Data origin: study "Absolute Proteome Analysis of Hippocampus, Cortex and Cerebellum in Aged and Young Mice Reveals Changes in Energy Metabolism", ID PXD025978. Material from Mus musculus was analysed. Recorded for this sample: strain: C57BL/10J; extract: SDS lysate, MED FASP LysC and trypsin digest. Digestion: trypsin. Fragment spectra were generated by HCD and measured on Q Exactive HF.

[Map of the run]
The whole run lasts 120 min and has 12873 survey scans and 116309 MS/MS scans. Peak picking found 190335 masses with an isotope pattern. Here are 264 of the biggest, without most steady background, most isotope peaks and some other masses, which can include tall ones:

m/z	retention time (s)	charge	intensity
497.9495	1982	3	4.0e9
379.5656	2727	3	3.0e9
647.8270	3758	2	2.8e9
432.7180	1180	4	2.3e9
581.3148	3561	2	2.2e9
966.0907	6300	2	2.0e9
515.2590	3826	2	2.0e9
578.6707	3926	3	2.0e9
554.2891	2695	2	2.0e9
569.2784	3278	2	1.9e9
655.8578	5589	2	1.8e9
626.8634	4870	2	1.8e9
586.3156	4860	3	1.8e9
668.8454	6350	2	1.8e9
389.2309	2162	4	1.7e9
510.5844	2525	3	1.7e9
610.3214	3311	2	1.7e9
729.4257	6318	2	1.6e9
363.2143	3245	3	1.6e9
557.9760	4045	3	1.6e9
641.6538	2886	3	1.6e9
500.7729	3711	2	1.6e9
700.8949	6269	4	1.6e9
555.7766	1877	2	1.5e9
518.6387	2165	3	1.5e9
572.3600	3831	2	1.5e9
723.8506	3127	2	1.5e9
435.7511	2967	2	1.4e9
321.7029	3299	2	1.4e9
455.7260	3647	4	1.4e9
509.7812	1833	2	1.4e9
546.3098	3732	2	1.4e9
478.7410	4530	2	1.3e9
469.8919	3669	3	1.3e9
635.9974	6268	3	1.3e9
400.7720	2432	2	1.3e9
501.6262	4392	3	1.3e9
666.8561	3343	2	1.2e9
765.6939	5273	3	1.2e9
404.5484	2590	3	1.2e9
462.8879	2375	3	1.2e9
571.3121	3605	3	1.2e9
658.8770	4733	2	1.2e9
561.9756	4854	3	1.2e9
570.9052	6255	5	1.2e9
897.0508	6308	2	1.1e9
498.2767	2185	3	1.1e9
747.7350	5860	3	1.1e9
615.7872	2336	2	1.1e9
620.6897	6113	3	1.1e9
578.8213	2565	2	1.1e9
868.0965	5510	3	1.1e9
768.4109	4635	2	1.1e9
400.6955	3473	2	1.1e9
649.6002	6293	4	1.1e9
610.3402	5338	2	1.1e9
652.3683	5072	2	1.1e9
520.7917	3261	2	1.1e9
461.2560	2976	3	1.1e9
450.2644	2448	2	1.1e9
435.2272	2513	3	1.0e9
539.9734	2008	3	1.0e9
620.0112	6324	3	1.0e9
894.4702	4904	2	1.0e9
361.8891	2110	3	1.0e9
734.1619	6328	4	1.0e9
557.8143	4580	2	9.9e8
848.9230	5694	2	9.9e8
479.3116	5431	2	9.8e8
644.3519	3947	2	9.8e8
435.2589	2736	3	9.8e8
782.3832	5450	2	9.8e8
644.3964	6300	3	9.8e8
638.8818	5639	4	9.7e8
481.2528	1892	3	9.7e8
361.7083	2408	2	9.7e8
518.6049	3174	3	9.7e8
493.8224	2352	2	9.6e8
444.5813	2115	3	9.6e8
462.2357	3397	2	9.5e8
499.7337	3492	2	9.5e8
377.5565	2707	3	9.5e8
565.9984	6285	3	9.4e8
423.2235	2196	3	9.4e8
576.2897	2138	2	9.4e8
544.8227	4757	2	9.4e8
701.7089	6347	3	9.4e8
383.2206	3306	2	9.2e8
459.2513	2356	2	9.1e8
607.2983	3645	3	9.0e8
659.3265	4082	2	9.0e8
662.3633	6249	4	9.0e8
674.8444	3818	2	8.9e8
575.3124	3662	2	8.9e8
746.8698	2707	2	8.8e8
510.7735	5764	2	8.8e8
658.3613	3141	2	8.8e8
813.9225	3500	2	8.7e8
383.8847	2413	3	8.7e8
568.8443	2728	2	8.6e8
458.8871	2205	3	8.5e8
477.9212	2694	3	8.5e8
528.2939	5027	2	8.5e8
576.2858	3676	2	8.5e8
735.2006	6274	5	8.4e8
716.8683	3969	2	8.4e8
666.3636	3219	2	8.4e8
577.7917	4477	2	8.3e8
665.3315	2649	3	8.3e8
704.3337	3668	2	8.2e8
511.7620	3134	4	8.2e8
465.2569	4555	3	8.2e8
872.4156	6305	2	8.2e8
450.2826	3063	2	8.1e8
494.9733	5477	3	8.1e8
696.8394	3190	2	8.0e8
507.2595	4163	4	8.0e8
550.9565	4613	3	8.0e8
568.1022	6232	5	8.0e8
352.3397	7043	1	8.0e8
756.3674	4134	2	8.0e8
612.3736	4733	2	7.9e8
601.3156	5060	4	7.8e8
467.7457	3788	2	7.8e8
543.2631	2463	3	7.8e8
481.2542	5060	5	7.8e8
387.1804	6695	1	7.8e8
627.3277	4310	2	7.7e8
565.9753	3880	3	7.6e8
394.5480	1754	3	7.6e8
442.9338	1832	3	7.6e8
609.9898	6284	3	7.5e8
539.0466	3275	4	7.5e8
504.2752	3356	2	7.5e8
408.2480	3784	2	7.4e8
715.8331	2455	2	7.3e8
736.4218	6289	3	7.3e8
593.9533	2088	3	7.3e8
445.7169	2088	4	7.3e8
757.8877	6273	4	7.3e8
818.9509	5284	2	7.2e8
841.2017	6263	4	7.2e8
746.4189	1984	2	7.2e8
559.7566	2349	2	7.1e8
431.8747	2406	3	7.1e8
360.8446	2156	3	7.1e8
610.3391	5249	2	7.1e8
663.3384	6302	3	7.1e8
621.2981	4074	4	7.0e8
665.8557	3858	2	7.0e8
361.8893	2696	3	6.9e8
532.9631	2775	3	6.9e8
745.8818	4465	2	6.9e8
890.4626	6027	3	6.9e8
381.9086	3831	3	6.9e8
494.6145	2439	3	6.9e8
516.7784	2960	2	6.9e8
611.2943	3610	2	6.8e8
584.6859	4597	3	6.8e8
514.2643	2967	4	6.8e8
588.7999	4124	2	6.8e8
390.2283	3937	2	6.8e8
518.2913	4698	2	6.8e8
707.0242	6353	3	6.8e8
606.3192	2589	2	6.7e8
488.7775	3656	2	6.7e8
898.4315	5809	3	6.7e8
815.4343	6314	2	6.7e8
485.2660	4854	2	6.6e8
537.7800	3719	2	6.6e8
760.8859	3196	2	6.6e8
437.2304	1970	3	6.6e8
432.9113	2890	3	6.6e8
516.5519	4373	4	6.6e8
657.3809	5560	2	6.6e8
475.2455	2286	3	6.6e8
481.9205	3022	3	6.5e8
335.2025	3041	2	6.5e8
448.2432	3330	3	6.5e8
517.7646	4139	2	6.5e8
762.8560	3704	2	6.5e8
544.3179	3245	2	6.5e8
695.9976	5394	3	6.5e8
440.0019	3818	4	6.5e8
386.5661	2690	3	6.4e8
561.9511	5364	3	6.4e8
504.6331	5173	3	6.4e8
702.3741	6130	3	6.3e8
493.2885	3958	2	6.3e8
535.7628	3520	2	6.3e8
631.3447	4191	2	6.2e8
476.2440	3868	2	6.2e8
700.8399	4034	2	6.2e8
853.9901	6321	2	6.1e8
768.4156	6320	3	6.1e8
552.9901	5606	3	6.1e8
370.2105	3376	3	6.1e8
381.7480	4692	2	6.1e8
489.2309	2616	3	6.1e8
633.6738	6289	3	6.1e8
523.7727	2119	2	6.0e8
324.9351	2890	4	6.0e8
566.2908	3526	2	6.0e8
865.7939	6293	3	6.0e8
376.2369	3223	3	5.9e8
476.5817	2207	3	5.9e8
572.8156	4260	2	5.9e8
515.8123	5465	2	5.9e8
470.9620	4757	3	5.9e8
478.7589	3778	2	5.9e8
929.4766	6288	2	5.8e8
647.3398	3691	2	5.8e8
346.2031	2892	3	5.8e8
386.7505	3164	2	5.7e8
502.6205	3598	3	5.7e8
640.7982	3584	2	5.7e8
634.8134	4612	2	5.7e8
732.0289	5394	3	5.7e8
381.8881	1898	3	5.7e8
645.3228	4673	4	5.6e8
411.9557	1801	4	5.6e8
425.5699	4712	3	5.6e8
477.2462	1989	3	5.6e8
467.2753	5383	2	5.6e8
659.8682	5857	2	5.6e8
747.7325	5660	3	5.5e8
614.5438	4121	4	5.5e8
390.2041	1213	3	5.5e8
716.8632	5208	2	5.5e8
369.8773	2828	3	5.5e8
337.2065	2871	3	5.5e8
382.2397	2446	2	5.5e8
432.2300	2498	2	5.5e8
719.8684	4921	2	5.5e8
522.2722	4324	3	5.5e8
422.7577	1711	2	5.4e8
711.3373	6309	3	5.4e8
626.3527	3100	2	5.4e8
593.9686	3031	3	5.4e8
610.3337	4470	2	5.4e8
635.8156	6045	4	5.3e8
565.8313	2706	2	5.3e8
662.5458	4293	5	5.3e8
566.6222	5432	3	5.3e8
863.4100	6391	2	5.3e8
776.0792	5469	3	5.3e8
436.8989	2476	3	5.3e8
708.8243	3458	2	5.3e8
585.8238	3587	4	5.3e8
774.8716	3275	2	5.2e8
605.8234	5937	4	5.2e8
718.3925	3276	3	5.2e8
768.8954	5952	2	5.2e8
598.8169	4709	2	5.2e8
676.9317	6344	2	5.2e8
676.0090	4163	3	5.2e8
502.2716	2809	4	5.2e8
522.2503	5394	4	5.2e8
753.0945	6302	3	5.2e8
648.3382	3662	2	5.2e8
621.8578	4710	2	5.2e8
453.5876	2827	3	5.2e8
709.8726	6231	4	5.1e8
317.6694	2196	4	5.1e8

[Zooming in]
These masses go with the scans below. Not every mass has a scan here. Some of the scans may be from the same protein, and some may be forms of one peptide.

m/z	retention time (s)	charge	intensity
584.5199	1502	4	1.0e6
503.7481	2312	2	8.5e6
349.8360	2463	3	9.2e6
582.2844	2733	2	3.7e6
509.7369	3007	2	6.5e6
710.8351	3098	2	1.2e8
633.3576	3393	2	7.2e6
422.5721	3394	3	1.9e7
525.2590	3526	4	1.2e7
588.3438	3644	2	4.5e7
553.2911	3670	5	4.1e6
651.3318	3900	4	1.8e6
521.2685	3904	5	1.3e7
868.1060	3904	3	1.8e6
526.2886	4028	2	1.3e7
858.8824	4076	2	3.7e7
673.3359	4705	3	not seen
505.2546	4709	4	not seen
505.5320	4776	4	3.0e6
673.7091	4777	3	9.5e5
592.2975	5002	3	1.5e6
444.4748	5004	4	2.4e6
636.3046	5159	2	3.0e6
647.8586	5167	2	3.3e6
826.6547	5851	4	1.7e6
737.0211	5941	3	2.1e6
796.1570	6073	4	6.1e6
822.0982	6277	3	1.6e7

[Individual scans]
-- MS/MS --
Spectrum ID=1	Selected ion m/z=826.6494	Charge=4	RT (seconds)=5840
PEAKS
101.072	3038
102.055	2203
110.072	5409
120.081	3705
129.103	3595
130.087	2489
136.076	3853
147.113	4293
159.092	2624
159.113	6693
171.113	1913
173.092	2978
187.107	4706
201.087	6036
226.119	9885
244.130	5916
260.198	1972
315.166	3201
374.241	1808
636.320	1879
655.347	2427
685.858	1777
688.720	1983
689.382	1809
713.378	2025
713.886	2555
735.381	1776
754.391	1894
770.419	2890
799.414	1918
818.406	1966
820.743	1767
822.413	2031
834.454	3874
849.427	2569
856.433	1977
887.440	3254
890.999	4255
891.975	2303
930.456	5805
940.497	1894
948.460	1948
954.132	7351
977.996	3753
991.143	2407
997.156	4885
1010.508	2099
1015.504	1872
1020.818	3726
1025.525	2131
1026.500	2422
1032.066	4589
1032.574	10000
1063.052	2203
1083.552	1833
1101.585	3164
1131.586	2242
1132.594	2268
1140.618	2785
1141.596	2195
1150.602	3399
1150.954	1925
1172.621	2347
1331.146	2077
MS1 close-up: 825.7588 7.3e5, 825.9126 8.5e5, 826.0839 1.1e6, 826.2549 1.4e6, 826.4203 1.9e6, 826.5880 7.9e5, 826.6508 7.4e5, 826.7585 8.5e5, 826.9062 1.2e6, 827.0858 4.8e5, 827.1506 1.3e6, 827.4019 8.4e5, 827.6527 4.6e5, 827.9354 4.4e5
Likeliest peptide: GSVAEAEDCYNTALRLCPTHADSLNNLANIK 0.90
From: UDP-N-acetylglucosamine--peptide N-acetylglucosaminyltransferase 110 kDa subunit (Ogt, Q8CGY8)
Explained peaks: imm(E) at 102.055 | imm(H) at 110.072 | y1-H2O at 129.103 | y1-NH3 at 130.087 | imm(Y) at 136.076 | y1 at 147.113 | internal-SV-CO at 159.113 | internal-VA at 171.113 | internal-TA at 173.092 | internal-SV at 187.107 | internal-AE at 201.087 | b3-H2O at 226.119 | b3 at 244.130 | y2 at 260.198 | b4 at 315.166 | y3 at 374.241 | y12++ at 655.347 | y14++ at 754.391 | y24+++ at 887.440 | y25+++ at 930.456 | y17++ at 940.497 | y26+++ at 954.132 | y27+++ at 997.156 | y28+++ at 1020.818 | y19++ at 1032.574 | y10 at 1101.585 | y21-NH3++ at 1131.586 | y11 at 1172.621

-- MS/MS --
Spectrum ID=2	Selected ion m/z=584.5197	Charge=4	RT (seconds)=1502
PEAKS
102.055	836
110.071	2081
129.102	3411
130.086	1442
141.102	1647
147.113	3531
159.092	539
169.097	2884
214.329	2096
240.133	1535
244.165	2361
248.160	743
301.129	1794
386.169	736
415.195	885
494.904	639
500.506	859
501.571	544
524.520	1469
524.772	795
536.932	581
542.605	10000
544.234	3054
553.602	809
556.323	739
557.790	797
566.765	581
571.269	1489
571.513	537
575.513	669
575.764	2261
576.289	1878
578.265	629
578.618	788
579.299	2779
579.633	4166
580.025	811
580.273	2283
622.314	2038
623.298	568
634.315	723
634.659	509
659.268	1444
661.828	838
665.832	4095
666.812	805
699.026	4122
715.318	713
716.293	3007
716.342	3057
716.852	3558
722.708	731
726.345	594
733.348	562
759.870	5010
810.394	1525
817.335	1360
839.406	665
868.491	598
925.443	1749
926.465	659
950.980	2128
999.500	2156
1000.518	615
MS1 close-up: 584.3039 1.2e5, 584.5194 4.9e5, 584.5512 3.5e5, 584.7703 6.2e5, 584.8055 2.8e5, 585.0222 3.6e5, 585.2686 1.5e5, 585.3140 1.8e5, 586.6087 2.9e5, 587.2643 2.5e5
Likeliest peptide: REEEN(deam)GTSTSEHVRNSSWTK 0.98
From: Ral GTPase-activating protein subunit alpha-1 (Ralgapa1, Q6GYP7)
Explained peaks: imm(E) at 102.055 | imm(H) at 110.071 | y1-H2O at 129.102 | y1-NH3 at 130.086 | y1 at 147.113 | imm(W) at 159.092 | y2 at 248.160 | b3 at 415.195 | b4 at 544.234 | y9++ at 557.790 | parent-H2O++++ at 580.025 | parent-NH3++++ at 580.273 | y10++ at 622.314 | b5 at 659.268 | y11++ at 665.832 | b6 at 716.293 | y12++ at 716.342 | y13++ at 759.870 | y14++ at 810.394 | b7 at 817.335

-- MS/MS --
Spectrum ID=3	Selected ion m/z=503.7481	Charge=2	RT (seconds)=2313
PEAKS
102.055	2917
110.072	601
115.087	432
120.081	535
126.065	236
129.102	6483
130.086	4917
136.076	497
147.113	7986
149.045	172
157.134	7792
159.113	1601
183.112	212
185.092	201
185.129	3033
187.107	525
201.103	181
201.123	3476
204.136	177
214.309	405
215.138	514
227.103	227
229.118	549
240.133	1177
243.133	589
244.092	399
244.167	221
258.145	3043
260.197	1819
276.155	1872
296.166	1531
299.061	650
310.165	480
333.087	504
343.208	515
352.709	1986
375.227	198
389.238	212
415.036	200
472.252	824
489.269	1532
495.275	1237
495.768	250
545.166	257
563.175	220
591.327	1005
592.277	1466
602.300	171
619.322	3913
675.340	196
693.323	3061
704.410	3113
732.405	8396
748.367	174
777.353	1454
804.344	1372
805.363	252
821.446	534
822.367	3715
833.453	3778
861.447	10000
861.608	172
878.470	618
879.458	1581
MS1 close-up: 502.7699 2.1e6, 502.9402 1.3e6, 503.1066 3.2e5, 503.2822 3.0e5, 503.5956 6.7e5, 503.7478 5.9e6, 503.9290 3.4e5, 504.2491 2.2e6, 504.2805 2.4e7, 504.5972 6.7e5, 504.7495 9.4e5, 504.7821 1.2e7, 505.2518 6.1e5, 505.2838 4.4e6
Likeliest peptide: ALETCGGDLK 0.99
From: Elongation factor Ts, mitochondrial (Tsfm, Q9CZR8)
Explained peaks: imm(E) at 102.055 | y1-H2O at 129.102 | y1-NH3 at 130.086 | y1 at 147.113 | a2 at 157.134 | b2 at 185.129 | y2 at 260.197 | internal-CGGD at 333.087 | y3 at 375.227 | y5 at 489.269 | y6 at 592.277 | y7 at 693.323 | y8 at 822.367

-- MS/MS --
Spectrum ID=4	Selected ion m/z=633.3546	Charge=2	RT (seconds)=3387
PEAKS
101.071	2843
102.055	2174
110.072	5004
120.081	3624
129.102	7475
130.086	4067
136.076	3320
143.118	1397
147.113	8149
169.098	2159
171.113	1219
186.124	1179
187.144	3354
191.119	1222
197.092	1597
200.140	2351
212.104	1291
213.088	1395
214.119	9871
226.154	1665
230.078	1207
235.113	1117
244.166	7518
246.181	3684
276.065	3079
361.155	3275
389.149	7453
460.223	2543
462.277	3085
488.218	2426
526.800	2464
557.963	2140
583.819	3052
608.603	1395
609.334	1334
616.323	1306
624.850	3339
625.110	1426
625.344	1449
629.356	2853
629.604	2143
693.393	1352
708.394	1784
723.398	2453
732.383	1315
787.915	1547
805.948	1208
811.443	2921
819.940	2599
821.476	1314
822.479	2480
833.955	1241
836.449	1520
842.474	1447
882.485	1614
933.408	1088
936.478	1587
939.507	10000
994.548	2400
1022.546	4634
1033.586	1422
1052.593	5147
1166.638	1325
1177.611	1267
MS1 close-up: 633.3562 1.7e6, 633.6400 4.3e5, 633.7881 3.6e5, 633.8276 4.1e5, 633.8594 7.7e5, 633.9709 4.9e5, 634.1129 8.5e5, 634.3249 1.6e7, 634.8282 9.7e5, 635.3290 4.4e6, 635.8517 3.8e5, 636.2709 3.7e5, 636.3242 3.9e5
Likeliest peptide: VNLGAFRTYPK 0.99
From: COP9 signalosome complex subunit 5 (Cops5, O35864)
Explained peaks: imm(F) at 120.081 | y1-H2O at 129.102 | y1-NH3 at 130.086 | imm(Y) at 136.076 | internal-LG-CO at 143.118 | y1 at 147.113 | internal-LG at 171.113 | a2 at 186.124 | b2-NH3 at 197.092 | b2 at 214.119 | y2-H2O at 226.154 | y2 at 244.166 | y9++ at 526.800 | y10++ at 583.819 | parent-NH3++ at 624.850 | y6 at 811.443 | y7 at 882.485 | y8 at 939.507 | a9 at 994.548 | b9 at 1022.546 | y9 at 1052.593 | y10 at 1166.638

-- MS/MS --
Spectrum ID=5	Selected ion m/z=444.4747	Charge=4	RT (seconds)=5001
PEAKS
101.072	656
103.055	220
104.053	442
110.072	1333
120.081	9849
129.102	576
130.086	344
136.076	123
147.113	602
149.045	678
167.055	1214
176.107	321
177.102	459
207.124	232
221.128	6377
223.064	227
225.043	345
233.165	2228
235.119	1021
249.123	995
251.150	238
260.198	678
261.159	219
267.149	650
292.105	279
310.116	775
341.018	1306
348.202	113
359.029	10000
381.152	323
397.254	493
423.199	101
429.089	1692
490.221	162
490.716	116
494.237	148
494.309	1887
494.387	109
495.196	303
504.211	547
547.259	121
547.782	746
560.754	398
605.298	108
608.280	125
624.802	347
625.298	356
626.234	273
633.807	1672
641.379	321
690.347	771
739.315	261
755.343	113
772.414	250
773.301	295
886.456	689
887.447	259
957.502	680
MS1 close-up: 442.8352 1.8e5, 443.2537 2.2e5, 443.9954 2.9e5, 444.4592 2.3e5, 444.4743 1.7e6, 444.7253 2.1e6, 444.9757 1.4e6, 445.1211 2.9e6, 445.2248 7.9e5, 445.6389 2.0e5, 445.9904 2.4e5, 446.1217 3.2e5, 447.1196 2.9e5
Likeliest peptide: TFFIGDHANMFPHLK 0.99
From: UDP-N-acetylglucosamine--peptide N-acetylglucosaminyltransferase 110 kDa subunit (Ogt, Q8CGY8)
Explained peaks: imm(M) at 104.053 | imm(H) at 110.072 | imm(F) at 120.081 | y1-H2O at 129.102 | y1-NH3 at 130.086 | y1 at 147.113 | internal-PH-CO at 207.124 | a2 at 221.128 | internal-FI-CO at 233.165 | internal-PH at 235.119 | b2 at 249.123 | internal-HL at 251.150 | y2 at 260.198 | internal-FI at 261.159 | internal-GDH at 310.116 | internal-PHL at 348.202 | internal-GDHA at 381.152 | y3 at 397.254 | internal-IGDH at 423.199 | y4 at 494.309 | y9++ at 547.782 | y10++ at 605.298 | y11-H2O++ at 624.802 | y11-NH3++ at 625.298 | y11++ at 633.807 | y5 at 641.379 | y12++ at 690.347 | y6 at 772.414 | y7 at 886.456 | y8 at 957.502

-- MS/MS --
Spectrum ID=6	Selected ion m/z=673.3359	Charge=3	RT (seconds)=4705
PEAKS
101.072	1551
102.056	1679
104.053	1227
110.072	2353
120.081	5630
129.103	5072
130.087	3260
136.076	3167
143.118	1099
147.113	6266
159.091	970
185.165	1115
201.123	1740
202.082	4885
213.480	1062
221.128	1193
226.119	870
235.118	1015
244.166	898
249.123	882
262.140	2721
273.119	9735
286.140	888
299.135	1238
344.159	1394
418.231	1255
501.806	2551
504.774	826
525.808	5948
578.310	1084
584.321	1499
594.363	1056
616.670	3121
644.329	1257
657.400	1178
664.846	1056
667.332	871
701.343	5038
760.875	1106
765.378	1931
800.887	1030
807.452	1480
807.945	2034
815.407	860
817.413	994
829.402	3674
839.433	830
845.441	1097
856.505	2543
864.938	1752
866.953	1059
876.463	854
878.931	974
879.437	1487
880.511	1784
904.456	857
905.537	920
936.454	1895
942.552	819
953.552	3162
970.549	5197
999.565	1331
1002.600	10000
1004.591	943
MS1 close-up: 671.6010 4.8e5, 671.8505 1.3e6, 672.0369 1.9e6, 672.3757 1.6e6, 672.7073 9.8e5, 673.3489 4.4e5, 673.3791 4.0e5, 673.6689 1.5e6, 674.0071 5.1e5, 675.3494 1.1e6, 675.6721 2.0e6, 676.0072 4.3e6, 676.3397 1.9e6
Likeliest peptide: RSRGFGFVTFMDQAGVDK 0.90
From: RNA-binding protein Musashi homolog 1 (Msi1, Q61474)
Explained peaks: imm(Q) at 101.072 | imm(M) at 104.053 | imm(F) at 120.081 | y1-H2O at 129.103 | y1-NH3 at 130.087 | y1 at 147.113 | y2 at 262.140 | y4 at 418.231 | b9++ at 504.774 | b10++ at 578.310 | b6-NH3 at 644.329 | parent-H2O+++ at 667.332 | b12++ at 701.343 | b13++ at 765.378 | b14++ at 800.887 | b15++ at 829.402 | b16++ at 878.931 | b16++ isotope at 879.437 | b17++ at 936.454

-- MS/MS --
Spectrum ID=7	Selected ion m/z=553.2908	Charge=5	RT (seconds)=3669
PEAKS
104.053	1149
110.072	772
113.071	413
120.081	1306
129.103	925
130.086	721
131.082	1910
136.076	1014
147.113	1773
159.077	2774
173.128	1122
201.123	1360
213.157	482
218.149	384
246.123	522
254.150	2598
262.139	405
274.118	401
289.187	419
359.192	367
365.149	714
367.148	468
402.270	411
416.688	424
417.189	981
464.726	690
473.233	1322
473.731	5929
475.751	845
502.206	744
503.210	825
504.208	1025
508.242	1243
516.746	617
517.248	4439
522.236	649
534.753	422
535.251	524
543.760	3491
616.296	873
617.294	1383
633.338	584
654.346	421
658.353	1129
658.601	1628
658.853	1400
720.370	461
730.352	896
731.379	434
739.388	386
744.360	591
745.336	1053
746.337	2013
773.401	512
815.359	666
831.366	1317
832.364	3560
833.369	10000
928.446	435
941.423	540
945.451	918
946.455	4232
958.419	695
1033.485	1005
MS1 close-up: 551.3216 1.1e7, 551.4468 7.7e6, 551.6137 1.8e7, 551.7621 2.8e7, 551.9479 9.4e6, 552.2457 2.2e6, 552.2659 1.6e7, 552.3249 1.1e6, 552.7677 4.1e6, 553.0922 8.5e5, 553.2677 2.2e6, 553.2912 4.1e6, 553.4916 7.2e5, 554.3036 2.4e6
Likeliest peptide: MTQRISVRFQEYHIQQNEALAAK via the M+1 peak 0.70
From: Mitochondrial import inner membrane translocase subunit Tim9 (Timm9, Q9WV98), if the peptide is right
Explained peaks: imm(M) at 104.053 | imm(H) at 110.072 | imm(F) at 120.081 | y1-H2O at 129.103 | y1-NH3 at 130.086 | imm(Y) at 136.076 | y1 at 147.113 | y2-NH3 at 201.123 | y2 at 218.149 | y3 at 289.187 | b6++ at 359.192 | y4 at 402.270 | b4 at 517.248

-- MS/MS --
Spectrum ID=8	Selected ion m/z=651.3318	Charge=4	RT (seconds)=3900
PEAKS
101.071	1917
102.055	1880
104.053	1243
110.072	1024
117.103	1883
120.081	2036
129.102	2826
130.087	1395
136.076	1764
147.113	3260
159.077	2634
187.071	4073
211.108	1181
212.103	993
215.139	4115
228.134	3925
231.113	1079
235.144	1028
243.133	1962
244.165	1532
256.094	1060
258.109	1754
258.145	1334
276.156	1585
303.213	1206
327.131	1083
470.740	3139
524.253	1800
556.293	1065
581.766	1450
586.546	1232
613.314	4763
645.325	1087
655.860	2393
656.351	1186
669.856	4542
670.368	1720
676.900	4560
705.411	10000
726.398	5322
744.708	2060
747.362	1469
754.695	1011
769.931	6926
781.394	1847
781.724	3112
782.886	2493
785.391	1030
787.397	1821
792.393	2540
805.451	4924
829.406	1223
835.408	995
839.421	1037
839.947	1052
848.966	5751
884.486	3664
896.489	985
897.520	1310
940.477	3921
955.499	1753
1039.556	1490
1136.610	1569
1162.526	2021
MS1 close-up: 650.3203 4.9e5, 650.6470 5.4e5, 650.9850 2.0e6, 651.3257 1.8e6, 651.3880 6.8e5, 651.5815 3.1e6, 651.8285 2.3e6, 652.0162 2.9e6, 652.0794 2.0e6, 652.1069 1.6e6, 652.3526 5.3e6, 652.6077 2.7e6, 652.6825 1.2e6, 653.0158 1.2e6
Likeliest peptide: LEQSEAQLGRGSFMLGLETHDRK 0.90
From: COP9 signalosome complex subunit 5 (Cops5, O35864)
Explained peaks: imm(Q) at 101.071 | imm(E) at 102.055 | imm(M) at 104.053 | imm(H) at 110.072 | imm(F) at 120.081 | y1-H2O at 129.102 | y1-NH3 at 130.087 | y1 at 147.113 | a2 at 215.139 | b2 at 243.133 | y2 at 303.213 | y5 at 656.351 | y20+++ at 744.708 | y6 at 785.391 | y21+++ at 787.397 | y8 at 955.499

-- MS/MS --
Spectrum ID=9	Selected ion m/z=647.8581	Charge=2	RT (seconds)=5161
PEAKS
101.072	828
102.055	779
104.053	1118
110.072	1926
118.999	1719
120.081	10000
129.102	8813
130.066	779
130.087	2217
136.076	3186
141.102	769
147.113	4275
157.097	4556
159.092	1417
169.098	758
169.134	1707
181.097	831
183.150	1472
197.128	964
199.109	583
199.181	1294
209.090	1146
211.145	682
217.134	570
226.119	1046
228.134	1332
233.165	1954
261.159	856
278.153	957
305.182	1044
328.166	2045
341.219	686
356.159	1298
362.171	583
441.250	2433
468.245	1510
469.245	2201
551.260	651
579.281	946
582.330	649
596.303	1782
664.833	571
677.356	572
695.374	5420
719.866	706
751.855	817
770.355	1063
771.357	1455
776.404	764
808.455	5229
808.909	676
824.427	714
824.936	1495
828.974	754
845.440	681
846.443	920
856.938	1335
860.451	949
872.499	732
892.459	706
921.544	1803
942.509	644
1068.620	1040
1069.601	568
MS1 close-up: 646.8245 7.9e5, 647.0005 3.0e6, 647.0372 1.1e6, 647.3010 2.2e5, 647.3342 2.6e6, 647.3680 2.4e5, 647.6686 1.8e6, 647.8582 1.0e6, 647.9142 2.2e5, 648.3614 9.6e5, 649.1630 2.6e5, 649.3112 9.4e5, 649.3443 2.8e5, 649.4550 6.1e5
Likeliest peptide: EPFLLVQYSAK 0.99
From: Stannin (Snn, P61807)
Explained peaks: imm(Q) at 101.072 | a1 at 102.055 | imm(F) at 120.081 | y1-H2O at 129.102 | y1-NH3 at 130.087 | imm(Y) at 136.076 | y1 at 147.113 | a2 at 199.109 | b2-H2O at 209.090 | internal-VQ at 228.134 | internal-FL-CO at 233.165 | internal-FL at 261.159 | y3 at 305.182 | internal-LVQ at 341.219 | b3-H2O at 356.159 | y4 at 468.245 | b4-H2O at 469.245 | y5-NH3 at 579.281 | b5-H2O at 582.330 | y5 at 596.303 | y6-H2O at 677.356 | y6 at 695.374 | y7 at 808.455 | y8 at 921.544 | y9 at 1068.620

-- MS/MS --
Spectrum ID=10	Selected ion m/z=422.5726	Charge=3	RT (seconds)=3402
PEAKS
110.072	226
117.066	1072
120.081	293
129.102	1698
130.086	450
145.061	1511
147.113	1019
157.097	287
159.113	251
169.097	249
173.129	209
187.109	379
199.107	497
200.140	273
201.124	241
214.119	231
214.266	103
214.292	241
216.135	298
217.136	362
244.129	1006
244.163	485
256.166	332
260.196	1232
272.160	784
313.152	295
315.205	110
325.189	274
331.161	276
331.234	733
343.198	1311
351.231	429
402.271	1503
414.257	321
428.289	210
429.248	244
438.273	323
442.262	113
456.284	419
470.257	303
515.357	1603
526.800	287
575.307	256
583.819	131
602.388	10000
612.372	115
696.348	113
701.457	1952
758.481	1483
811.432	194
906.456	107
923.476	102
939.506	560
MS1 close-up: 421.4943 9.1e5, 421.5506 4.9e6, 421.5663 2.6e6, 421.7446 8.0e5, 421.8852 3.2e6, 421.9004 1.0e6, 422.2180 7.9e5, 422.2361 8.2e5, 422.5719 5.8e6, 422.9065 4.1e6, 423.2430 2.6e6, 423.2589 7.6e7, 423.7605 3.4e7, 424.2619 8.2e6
Same neutral mass as scan 4, in a different charge state and at about the same time. Shared peaks include that scan's b2, y1, y2, y8, y9++ and y10++.
Likeliest peptide: VNLGAFRTYPK 0.90
From: COP9 signalosome complex subunit 5 (Cops5, O35864)
Explained peaks: imm(F) at 120.081 | y1-H2O at 129.102 | y1-NH3 at 130.086 | y1 at 147.113 | b2 at 214.119 | y2 at 244.163 | y8++ at 470.257 | y9++ at 526.800 | y10-NH3++ at 575.307 | y10++ at 583.819 | y8 at 939.506
Probably co-isolated: SGVSLAALK [z=2] - b2 at 145.061 | b3 at 244.129 | y2 at 260.196 | b4 at 331.161 | y3 at 331.234 | y4 at 402.271 | y5 at 515.357 | y6 at 602.388 | y7 at 701.457 | y8 at 758.481

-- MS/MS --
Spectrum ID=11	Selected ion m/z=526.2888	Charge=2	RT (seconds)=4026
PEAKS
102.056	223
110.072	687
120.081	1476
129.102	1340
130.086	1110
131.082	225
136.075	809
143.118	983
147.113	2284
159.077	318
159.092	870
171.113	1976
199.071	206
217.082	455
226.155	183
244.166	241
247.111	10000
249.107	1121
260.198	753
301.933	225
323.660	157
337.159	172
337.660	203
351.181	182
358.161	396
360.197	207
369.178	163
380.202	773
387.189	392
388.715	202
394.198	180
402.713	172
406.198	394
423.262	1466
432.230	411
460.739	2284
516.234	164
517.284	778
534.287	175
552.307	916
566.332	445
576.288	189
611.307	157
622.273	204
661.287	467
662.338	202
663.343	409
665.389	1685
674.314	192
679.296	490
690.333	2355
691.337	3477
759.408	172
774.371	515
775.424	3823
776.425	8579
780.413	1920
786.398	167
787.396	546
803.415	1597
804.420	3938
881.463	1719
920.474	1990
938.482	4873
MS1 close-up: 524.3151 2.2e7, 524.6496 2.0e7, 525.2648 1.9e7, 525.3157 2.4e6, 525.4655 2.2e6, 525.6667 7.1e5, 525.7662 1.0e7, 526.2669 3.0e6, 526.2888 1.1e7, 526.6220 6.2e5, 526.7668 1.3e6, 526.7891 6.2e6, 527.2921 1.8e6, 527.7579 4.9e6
Likeliest peptide: LGTDLEYLK 0.99
From: UDP-N-acetylglucosamine--peptide N-acetylglucosaminyltransferase 110 kDa subunit (Ogt, Q8CGY8)
Explained peaks: imm(E) at 102.056 | y1-H2O at 129.102 | y1-NH3 at 130.086 | imm(Y) at 136.075 | a2 at 143.118 | y1 at 147.113 | b2 at 171.113 | a3 at 244.166 | y2 at 260.198 | internal-DLE at 358.161 | b4-H2O at 369.178 | b4 at 387.189 | internal-LEY at 406.198 | y3 at 423.262 | y7-H2O++ at 432.230 | y8-H2O++ at 460.739 | parent-H2O++ at 517.284 | y4-H2O at 534.287 | y4 at 552.307 | b6-H2O at 611.307 | y5 at 665.389 | b7-H2O at 774.371 | y6 at 780.413 | y7 at 881.463 | y8-H2O at 920.474 | y8 at 938.482

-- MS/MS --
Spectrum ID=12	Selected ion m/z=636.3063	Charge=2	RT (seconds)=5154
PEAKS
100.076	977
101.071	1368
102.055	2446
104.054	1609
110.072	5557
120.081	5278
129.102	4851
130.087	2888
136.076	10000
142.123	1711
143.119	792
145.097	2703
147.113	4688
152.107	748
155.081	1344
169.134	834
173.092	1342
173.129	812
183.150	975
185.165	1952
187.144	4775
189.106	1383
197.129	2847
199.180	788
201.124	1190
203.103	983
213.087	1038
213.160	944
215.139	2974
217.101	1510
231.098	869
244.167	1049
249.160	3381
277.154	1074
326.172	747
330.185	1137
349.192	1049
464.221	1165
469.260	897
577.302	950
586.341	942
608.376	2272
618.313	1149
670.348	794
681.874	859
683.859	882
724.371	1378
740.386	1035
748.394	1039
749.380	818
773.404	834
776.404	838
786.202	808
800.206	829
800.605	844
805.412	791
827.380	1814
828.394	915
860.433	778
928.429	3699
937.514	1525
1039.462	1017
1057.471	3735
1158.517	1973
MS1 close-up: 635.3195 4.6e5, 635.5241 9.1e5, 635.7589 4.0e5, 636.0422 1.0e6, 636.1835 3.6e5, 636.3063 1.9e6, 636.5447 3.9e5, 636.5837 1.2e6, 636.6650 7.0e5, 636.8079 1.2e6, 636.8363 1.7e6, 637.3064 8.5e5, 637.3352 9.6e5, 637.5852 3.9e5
Likeliest peptide: LTETCFLDCVK 0.99
From: Mitochondrial import inner membrane translocase subunit Tim9 (Timm9, Q9WV98)
Explained peaks: imm(E) at 102.055 | imm(F) at 120.081 | y1-H2O at 129.102 | y1-NH3 at 130.087 | y1 at 147.113 | a2 at 187.144 | b2-H2O at 197.129 | b2 at 215.139 | b3-H2O at 326.172 | y3 at 349.192 | y4 at 464.221 | y5 at 577.302 | y6 at 724.371 | y7 at 827.380 | y8 at 928.429 | y9-H2O at 1039.462 | y9 at 1057.471 | y10 at 1158.517

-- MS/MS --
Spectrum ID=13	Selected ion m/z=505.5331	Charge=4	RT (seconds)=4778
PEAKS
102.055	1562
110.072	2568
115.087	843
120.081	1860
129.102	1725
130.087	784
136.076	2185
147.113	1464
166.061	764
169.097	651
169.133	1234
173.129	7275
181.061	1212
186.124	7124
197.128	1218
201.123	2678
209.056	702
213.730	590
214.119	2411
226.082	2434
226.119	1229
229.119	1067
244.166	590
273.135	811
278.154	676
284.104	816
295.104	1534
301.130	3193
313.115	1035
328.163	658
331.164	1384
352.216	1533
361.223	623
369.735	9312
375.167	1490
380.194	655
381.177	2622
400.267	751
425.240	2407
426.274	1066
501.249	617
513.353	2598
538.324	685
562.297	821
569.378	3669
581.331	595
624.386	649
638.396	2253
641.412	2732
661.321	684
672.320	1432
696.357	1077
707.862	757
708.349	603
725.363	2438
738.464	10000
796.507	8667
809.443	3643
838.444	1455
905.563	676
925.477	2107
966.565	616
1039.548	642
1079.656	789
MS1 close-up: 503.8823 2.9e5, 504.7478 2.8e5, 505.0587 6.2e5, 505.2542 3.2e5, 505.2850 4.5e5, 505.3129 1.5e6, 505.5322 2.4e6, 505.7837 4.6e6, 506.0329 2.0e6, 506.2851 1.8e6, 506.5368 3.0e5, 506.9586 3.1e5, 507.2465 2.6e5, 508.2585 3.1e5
Likeliest peptide: ENSLYHPVLDIPQIRPK 0.99
From: Ral GTPase-activating protein subunit alpha-1 (Ralgapa1, Q6GYP7)
Explained peaks: a1 at 102.055 | imm(H) at 110.072 | y1-H2O at 129.102 | y1-NH3 at 130.087 | imm(Y) at 136.076 | y1 at 147.113 | b2-H2O at 226.082 | y2 at 244.166 | b3-H2O at 313.115 | y6-NH3++ at 361.223 | y6++ at 369.735 | y3 at 400.267 | internal-PVLD at 425.240 | y7++ at 426.274 | internal-SLYH at 501.249 | y4 at 513.353 | internal-PVLDI at 538.324 | y5-NH3 at 624.386 | y11++ at 638.396 | y5 at 641.412 | y6 at 738.464 | y8 at 966.565 | y9 at 1079.656

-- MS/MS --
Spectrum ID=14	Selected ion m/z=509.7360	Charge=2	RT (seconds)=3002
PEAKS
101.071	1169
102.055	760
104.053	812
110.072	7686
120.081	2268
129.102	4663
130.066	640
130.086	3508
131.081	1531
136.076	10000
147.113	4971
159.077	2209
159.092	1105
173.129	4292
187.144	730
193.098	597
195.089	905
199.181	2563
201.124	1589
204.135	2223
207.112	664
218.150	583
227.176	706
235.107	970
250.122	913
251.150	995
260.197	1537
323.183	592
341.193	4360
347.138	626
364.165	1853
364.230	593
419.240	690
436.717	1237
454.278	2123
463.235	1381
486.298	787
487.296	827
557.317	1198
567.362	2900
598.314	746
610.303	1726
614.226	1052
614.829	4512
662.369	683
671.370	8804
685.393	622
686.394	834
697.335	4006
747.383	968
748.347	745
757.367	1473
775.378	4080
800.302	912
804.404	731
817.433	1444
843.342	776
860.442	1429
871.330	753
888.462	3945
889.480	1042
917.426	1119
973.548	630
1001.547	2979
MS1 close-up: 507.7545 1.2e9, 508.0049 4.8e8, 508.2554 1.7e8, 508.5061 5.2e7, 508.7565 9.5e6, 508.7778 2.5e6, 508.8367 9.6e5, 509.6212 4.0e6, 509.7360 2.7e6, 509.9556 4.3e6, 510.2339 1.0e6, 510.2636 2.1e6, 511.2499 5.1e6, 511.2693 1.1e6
Likeliest peptide: TGYSFVNCK 0.99
From: Elongation factor Ts, mitochondrial (Tsfm, Q9CZR8)
Explained peaks: imm(F) at 120.081 | y1-H2O at 129.102 | y1-NH3 at 130.086 | a2 at 131.081 | imm(Y) at 136.076 | y1 at 147.113 | b2 at 159.077 | y2 at 250.122 | y3-NH3 at 347.138 | y3 at 364.165 | y4 at 463.235 | y5 at 610.303 | y6 at 697.335 | y8 at 917.426

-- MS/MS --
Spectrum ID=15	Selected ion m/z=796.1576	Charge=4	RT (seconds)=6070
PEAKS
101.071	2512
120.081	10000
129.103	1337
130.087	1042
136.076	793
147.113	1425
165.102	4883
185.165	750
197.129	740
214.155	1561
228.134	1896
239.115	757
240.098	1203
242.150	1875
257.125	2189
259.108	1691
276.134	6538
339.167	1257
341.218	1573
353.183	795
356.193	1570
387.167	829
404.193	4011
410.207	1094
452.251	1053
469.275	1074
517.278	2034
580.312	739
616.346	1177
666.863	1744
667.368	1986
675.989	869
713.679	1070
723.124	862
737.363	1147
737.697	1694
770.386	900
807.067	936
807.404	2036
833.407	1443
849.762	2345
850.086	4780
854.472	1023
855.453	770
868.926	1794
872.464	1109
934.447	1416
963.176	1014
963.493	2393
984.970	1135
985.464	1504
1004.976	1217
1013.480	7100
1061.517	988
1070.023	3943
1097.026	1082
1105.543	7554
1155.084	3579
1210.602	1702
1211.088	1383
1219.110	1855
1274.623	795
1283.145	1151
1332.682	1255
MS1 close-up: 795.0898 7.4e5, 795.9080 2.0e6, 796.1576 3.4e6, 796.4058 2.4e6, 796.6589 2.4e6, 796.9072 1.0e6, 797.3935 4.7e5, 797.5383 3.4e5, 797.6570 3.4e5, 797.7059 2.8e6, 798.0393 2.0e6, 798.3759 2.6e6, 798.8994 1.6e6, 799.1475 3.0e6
Likeliest peptide: FQQLVQQVALGTMAHCQNLTDRLSTYSK via the M+1 peak 0.99
From: Elongation factor Ts, mitochondrial (Tsfm, Q9CZR8)
Explained peaks: imm(Q) at 101.071 | imm(F) at 120.081 | y1-H2O at 129.103 | y1-NH3 at 130.087 | imm(Y) at 136.076 | y1 at 147.113 | internal-QL-CO at 214.155 | internal-VQ at 228.134 | internal-QL at 242.150 | internal-QQ at 257.125 | b2-NH3 at 259.108 | b2 at 276.134 | internal-QLV at 341.218 | internal-VQQ at 356.193 | b3-NH3 at 387.167 | b3 at 404.193 | internal-QQLV at 469.275 | b4 at 517.278 | b5 at 616.346 | y18+++ at 675.989 | y19+++ at 713.679 | y20+++ at 737.363 | y20+++ isotope at 737.697 | y21+++ at 770.386 | y14++ at 833.407 | y7 at 854.472 | y15++ at 868.926 | b7 at 872.464 | y16++ at 934.447 | y17++ at 984.970 | y17++ isotope at 985.464 | y18-NH3++ at 1004.976 | y18++ at 1013.480 | y19-NH3++ at 1061.517 | y19++ at 1070.023 | y20-NH3++ at 1097.026 | y20++ at 1105.543 | y21++ at 1155.084 | y22-NH3++ at 1210.602 | y22++ at 1219.110 | y23-NH3++ at 1274.623 | y23++ at 1283.145

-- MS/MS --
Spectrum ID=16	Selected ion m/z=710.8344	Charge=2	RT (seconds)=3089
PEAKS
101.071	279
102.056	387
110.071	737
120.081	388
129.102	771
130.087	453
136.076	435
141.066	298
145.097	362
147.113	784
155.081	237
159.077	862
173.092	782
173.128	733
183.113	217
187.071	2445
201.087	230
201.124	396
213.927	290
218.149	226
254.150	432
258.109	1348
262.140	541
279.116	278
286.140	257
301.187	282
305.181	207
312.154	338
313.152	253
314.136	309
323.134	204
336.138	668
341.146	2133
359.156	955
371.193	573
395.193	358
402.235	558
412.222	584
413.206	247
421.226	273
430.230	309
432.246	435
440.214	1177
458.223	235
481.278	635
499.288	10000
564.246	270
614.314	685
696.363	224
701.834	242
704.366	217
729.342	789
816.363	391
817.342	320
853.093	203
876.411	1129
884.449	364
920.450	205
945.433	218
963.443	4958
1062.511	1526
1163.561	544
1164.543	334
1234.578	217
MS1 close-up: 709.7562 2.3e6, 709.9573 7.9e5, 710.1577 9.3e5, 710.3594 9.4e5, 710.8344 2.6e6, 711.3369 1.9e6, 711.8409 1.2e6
Likeliest peptide: GEATVSFDDPPSAK 0.99
From: RNA-binding protein FUS (Fus, P56959)
Explained peaks: imm(E) at 102.056 | imm(F) at 120.081 | y1-H2O at 129.102 | y1-NH3 at 130.087 | internal-AT-CO at 145.097 | y1 at 147.113 | internal-AT-H2O at 155.081 | a2 at 159.077 | internal-AT at 173.092 | b2 at 187.071 | internal-EA at 201.087 | y2-NH3 at 201.124 | y2 at 218.149 | b3 at 258.109 | y3 at 305.181 | b4-H2O at 341.146 | b4 at 359.156 | y4 at 402.235 | a5 at 430.230 | b5-H2O at 440.214 | b5 at 458.223 | y5-H2O at 481.278 | y5 at 499.288 | y6 at 614.314 | parent-H2O++ at 701.834 | y7 at 729.342 | y8 at 876.411 | y9-H2O at 945.433 | y9 at 963.443 | y10 at 1062.511 | y11 at 1163.561

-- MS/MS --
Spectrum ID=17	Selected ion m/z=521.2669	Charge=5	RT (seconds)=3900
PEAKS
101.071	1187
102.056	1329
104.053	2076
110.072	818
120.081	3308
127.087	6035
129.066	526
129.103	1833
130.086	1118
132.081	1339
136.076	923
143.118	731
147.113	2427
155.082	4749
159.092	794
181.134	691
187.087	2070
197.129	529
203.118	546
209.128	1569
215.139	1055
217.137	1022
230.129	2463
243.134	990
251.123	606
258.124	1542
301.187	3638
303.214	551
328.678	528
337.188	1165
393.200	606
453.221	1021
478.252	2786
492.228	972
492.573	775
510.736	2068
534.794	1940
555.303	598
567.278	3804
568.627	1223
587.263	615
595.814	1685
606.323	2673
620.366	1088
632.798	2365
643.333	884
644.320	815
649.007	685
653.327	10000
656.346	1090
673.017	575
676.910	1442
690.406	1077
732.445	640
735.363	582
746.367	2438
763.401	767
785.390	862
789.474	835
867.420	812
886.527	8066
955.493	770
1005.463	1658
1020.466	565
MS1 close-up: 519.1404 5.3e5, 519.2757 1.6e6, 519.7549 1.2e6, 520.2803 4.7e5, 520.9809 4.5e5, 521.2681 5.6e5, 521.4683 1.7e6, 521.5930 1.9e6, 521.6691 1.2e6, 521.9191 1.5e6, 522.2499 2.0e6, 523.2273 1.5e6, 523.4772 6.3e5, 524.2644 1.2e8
The same neutral mass as scan 8, at another charge and at about the same time. Shared peaks include that scan's b2, y1, y2, y5, y6 and y8.
Likeliest peptide: LEQSEAQLGRGSFMLGLETHDRK 0.99
From: COP9 signalosome complex subunit 5 (Cops5, O35864)
Explained peaks: imm(Q) at 101.071 | imm(E) at 102.056 | imm(M) at 104.053 | imm(H) at 110.072 | imm(F) at 120.081 | y1-H2O at 129.103 | y1-NH3 at 130.086 | y1 at 147.113 | a2 at 215.139 | b2 at 243.134 | y2 at 303.214 | y5++ at 328.678 | y6++ at 393.200 | y8++ at 478.252 | y9++ at 534.794 | y4 at 555.303 | y15+++ at 568.627 | b5 at 587.263 | y16+++ at 606.323 | y17+++ at 649.007 | y5 at 656.346 | y6 at 785.390 | y8 at 955.493

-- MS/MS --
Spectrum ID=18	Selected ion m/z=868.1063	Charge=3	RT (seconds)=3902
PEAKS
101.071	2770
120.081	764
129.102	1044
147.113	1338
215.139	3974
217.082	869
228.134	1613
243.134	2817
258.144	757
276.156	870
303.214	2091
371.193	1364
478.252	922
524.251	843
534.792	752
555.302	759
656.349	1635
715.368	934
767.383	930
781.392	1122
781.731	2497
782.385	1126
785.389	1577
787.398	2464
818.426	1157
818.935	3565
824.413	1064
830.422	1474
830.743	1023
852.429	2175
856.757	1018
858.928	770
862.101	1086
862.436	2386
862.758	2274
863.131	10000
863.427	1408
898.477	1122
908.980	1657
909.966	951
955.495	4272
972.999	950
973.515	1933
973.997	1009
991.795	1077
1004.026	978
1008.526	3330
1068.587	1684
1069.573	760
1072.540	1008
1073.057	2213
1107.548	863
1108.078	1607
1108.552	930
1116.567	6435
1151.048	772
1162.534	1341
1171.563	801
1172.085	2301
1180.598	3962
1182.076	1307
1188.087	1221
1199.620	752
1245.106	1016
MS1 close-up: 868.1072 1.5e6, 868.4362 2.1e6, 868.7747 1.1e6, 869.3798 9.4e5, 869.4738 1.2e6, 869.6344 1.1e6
Same neutral mass as scan 8, at another charge and at about the same time. Shared peaks include scan 8's b2, y1, y2, y5, y6, y8 and y21+++.
Likeliest peptide: LEQSEAQLGRGSFMLGLETHDRK 0.99
From: COP9 signalosome complex subunit 5 (Cops5, O35864)
Explained peaks: imm(Q) at 101.071 | imm(F) at 120.081 | y1-H2O at 129.102 | y1 at 147.113 | a2 at 215.139 | internal-SE at 217.082 | b2 at 243.134 | y2 at 303.214 | b3 at 371.193 | y8++ at 478.252 | y9++ at 534.792 | y4 at 555.302 | y5 at 656.349 | y6-H2O at 767.383 | y6 at 785.389 | y21+++ at 787.398 | b15++ at 824.413 | y15++ at 852.429 | parent-H2O+++ at 862.101 | parent-NH3+++ at 862.436 | y7 at 898.477 | y16++ at 908.980 | y8 at 955.495 | y17++ at 972.999 | b18++ at 973.997 | y18++ at 1008.526 | y9 at 1068.587 | y19++ at 1073.057 | y20-H2O++ at 1107.548 | y20++ at 1116.567 | y21-NH3++ at 1172.085 | y21++ at 1180.598 | y10 at 1199.620 | y22++ at 1245.106

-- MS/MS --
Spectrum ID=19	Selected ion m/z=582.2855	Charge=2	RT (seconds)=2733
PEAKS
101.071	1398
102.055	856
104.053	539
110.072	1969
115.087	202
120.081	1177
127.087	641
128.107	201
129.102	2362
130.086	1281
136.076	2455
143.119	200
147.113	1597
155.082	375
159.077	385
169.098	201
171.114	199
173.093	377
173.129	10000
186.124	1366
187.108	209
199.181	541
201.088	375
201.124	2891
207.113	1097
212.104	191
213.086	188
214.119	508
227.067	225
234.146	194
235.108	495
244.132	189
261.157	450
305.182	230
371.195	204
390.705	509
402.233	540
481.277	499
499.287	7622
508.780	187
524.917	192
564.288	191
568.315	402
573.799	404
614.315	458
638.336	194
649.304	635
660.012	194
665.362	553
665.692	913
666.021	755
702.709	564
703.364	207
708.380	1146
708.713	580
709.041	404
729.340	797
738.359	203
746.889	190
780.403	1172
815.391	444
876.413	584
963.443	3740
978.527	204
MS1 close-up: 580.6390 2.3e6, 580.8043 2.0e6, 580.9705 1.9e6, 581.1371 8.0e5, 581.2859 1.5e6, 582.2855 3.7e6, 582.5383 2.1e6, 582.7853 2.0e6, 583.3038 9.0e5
Compared with scan 16, this peptide measures about 257.10 Da lighter. The peaks in common include scan 16's y1, y3, y4, y5, y6, y7, y8 and y9. Moved by the same mass: that scan's b5 to 201.124 (b2 here).
Likeliest peptide: TVSFDDPPSAK 0.99
From: RNA-binding protein FUS (Fus, P56959)
Explained peaks: imm(F) at 120.081 | y1-H2O at 129.102 | y1-NH3 at 130.086 | y1 at 147.113 | internal-SA at 159.077 | internal-VS-H2O at 169.098 | a2 at 173.129 | internal-VS at 187.108 | b2 at 201.124 | internal-SF-CO at 207.113 | internal-DP at 213.086 | internal-SF at 235.108 | y3 at 305.182 | y4 at 402.233 | y5-H2O at 481.277 | y5 at 499.287 | y6 at 614.315 | y7 at 729.340 | y8 at 876.413 | y9 at 963.443

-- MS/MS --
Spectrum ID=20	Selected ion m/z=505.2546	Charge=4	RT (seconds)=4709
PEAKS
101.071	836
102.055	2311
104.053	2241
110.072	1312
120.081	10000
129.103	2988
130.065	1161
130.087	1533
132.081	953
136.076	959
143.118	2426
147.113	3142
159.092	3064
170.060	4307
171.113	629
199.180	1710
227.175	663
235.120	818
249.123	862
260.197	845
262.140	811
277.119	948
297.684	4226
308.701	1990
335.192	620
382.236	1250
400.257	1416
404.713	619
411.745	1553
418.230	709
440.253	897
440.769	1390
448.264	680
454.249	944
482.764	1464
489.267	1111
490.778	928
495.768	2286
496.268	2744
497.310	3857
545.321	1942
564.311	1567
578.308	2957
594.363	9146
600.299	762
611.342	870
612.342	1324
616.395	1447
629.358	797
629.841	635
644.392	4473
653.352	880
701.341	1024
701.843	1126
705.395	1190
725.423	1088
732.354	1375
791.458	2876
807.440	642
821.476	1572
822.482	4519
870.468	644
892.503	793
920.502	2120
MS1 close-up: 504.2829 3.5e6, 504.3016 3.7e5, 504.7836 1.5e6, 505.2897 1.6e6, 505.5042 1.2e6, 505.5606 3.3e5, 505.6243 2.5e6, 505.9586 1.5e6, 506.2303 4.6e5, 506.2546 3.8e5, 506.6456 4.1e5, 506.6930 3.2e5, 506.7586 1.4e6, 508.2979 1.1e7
The same neutral mass as scan 6, at another charge and at about the same time. Recurring here: that scan's b10++, b12++, y1, y2 and y4.
Likeliest peptide: RSRGFGFVTFMDQAGVDK 0.99
From: RNA-binding protein Musashi homolog 1 (Msi1, Q61474)
Explained peaks: imm(Q) at 101.071 | imm(M) at 104.053 | imm(F) at 120.081 | y1-H2O at 129.103 | y1-NH3 at 130.087 | y1 at 147.113 | y2 at 262.140 | b7++ at 404.713 | y4 at 418.230 | b8++ at 454.249 | y5 at 489.267 | b9-H2O++ at 495.768 | b9-H2O++ isotope at 496.268 | b10++ at 578.308 | y6-NH3 at 600.299 | b12++ at 701.341 | b12++ isotope at 701.843 | y7 at 732.354
Probably co-isolated: AGRIFVFEPPPGVK [z=3] - y4 at 400.257 | y5 at 497.310 | b5 at 545.321 | y6 at 594.363 | b6 at 644.392 | b7 at 791.458 | y8 at 870.468 | b8 at 920.502

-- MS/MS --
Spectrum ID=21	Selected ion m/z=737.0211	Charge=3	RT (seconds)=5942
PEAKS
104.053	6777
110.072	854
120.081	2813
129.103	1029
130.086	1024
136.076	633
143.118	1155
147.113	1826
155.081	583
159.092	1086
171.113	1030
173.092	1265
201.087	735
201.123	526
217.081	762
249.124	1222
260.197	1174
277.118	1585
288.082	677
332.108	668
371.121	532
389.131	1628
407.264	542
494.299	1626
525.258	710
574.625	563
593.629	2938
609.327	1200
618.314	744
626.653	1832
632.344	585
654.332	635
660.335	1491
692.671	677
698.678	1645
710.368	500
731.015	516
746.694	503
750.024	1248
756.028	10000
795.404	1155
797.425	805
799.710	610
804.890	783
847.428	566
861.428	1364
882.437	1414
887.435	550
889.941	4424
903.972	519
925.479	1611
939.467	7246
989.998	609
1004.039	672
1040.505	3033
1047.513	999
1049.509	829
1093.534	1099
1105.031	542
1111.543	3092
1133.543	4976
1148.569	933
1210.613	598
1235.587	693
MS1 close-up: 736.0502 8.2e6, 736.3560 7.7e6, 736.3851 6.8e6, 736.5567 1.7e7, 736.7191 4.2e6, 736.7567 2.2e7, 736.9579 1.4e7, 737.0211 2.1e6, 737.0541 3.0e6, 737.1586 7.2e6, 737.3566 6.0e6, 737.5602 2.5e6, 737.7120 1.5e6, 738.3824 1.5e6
Likeliest peptide: FEVFCYALSPDDGTNFRVK via the M+1 peak 0.75
From: UDP-N-acetylglucosamine--peptide N-acetylglucosaminyltransferase 110 kDa subunit (Ogt, Q8CGY8), if the peptide is right
Explained peaks: imm(F) at 120.081 | y1-H2O at 129.103 | y1-NH3 at 130.086 | imm(Y) at 136.076 | y1 at 147.113 | a2 at 249.124 | b2 at 277.118 | y13++ at 710.368 | parent-NH3+++ at 731.015 | y10 at 1148.569 | y11 at 1235.587

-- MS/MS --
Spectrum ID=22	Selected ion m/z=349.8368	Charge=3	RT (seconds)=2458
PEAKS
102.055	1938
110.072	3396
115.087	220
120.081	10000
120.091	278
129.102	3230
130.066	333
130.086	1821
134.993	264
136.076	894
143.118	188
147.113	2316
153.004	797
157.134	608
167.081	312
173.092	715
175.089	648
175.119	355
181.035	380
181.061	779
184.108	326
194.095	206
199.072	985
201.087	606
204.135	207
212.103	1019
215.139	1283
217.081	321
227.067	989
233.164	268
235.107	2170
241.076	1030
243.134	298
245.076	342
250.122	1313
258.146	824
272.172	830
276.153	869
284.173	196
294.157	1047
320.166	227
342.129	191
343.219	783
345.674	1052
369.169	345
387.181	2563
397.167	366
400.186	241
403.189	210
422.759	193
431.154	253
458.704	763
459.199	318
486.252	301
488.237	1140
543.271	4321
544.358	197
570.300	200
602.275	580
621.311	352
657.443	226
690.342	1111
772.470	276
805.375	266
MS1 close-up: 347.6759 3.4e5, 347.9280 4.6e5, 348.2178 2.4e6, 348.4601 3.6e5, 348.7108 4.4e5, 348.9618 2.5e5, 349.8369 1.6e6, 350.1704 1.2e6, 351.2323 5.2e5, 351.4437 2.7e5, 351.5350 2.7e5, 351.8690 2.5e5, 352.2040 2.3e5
Likeliest peptide: IEDFGVHCK 0.99
From: COP9 signalosome complex subunit 5 (Cops5, O35864)
Explained peaks: imm(E) at 102.055 | imm(H) at 110.072 | imm(F) at 120.081 | y1-H2O at 129.102 | y1-NH3 at 130.086 | y1 at 147.113 | y3++ at 194.095 | a2 at 215.139 | internal-ED-CO at 217.081 | internal-ED-H2O at 227.067 | internal-HC at 241.076 | b2 at 243.134 | internal-ED at 245.076 | y2 at 250.122 | internal-GVH at 294.157 | y6++ at 345.674 | y3-H2O at 369.169 | y3 at 387.181 | internal-GVHC at 397.167 | y7++ at 403.189 | y8-H2O++ at 458.704 | y8-NH3++ at 459.199 | y4 at 486.252 | y5 at 543.271 | y6 at 690.342

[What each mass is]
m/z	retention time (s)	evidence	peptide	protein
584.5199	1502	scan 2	REEEN(deam)GTSTSEHVRNSSWTK	Ralgapa1
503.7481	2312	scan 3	ALETCGGDLK	Tsfm
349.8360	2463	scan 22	IEDFGVHCK	Cops5
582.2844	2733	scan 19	TVSFDDPPSAK	Fus
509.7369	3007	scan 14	TGYSFVNCK	Tsfm
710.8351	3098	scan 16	GEATVSFDDPPSAK	Fus
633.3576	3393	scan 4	VNLGAFRTYPK	Cops5
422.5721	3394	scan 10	VNLGAFRTYPK	Cops5
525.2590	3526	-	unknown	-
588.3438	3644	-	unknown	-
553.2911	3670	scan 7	MTQRISVRFQEYHIQQNEALAAK via the M+1 peak (uncertain)	Timm9, if the peptide is right
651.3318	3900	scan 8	LEQSEAQLGRGSFMLGLETHDRK	Cops5
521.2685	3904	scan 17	LEQSEAQLGRGSFMLGLETHDRK	Cops5
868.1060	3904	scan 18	LEQSEAQLGRGSFMLGLETHDRK	Cops5
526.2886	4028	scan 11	LGTDLEYLK	Ogt
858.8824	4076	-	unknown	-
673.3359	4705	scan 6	RSRGFGFVTFMDQAGVDK	Msi1
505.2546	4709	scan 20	RSRGFGFVTFMDQAGVDK	Msi1
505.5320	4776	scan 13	ENSLYHPVLDIPQIRPK	Ralgapa1
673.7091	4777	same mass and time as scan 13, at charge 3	ENSLYHPVLDIPQIRPK	Ralgapa1
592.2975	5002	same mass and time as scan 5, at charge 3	TFFIGDHANMFPHLK	Ogt
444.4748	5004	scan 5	TFFIGDHANMFPHLK	Ogt
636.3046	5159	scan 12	LTETCFLDCVK	Timm9
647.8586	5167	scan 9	EPFLLVQYSAK	Snn
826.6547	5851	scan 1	GSVAEAEDCYNTALRLCPTHADSLNNLANIK	Ogt
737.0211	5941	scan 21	FEVFCYALSPDDGTNFRVK via the M+1 peak (uncertain)	Ogt, if the peptide is right
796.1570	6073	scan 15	FQQLVQQVALGTMAHCQNLTDRLSTYSK via the M+1 peak	Tsfm
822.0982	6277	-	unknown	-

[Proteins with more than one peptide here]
- Scans 1, 5 and 11: 3 peptides of UDP-N-acetylglucosamine--peptide N-acetylglucosaminyltransferase 110 kDa subunit (Ogt, Q8CGY8). These scans cover residues 307-337, 702-716 and 983-991 of its 1046 residues. Scan 21 may belong here too.
- Scans 2 and 13: 2 peptides of Ral GTPase-activating protein subunit alpha-1 (Ralgapa1, Q6GYP7). These scans cover residues 259-275 and 481-500 of its 2035 residues.
- Scans 3, 14 and 15: 3 peptides of Elongation factor Ts, mitochondrial (Tsfm, Q9CZR8). These scans cover residues 56-64, 66-75 and 133-160 of its 324 residues.
- Scans 4, 8, 10, 17, 18 and 22: 3 peptides of COP9 signalosome complex subunit 5 (Cops5, O35864). These scans cover residues 181-191, 211-219 and 273-295 of its 334 residues.
- Scans 16 and 19: 2 peptides of RNA-binding protein FUS (Fus, P56959). These scans cover residues 328-341 of its 518 residues.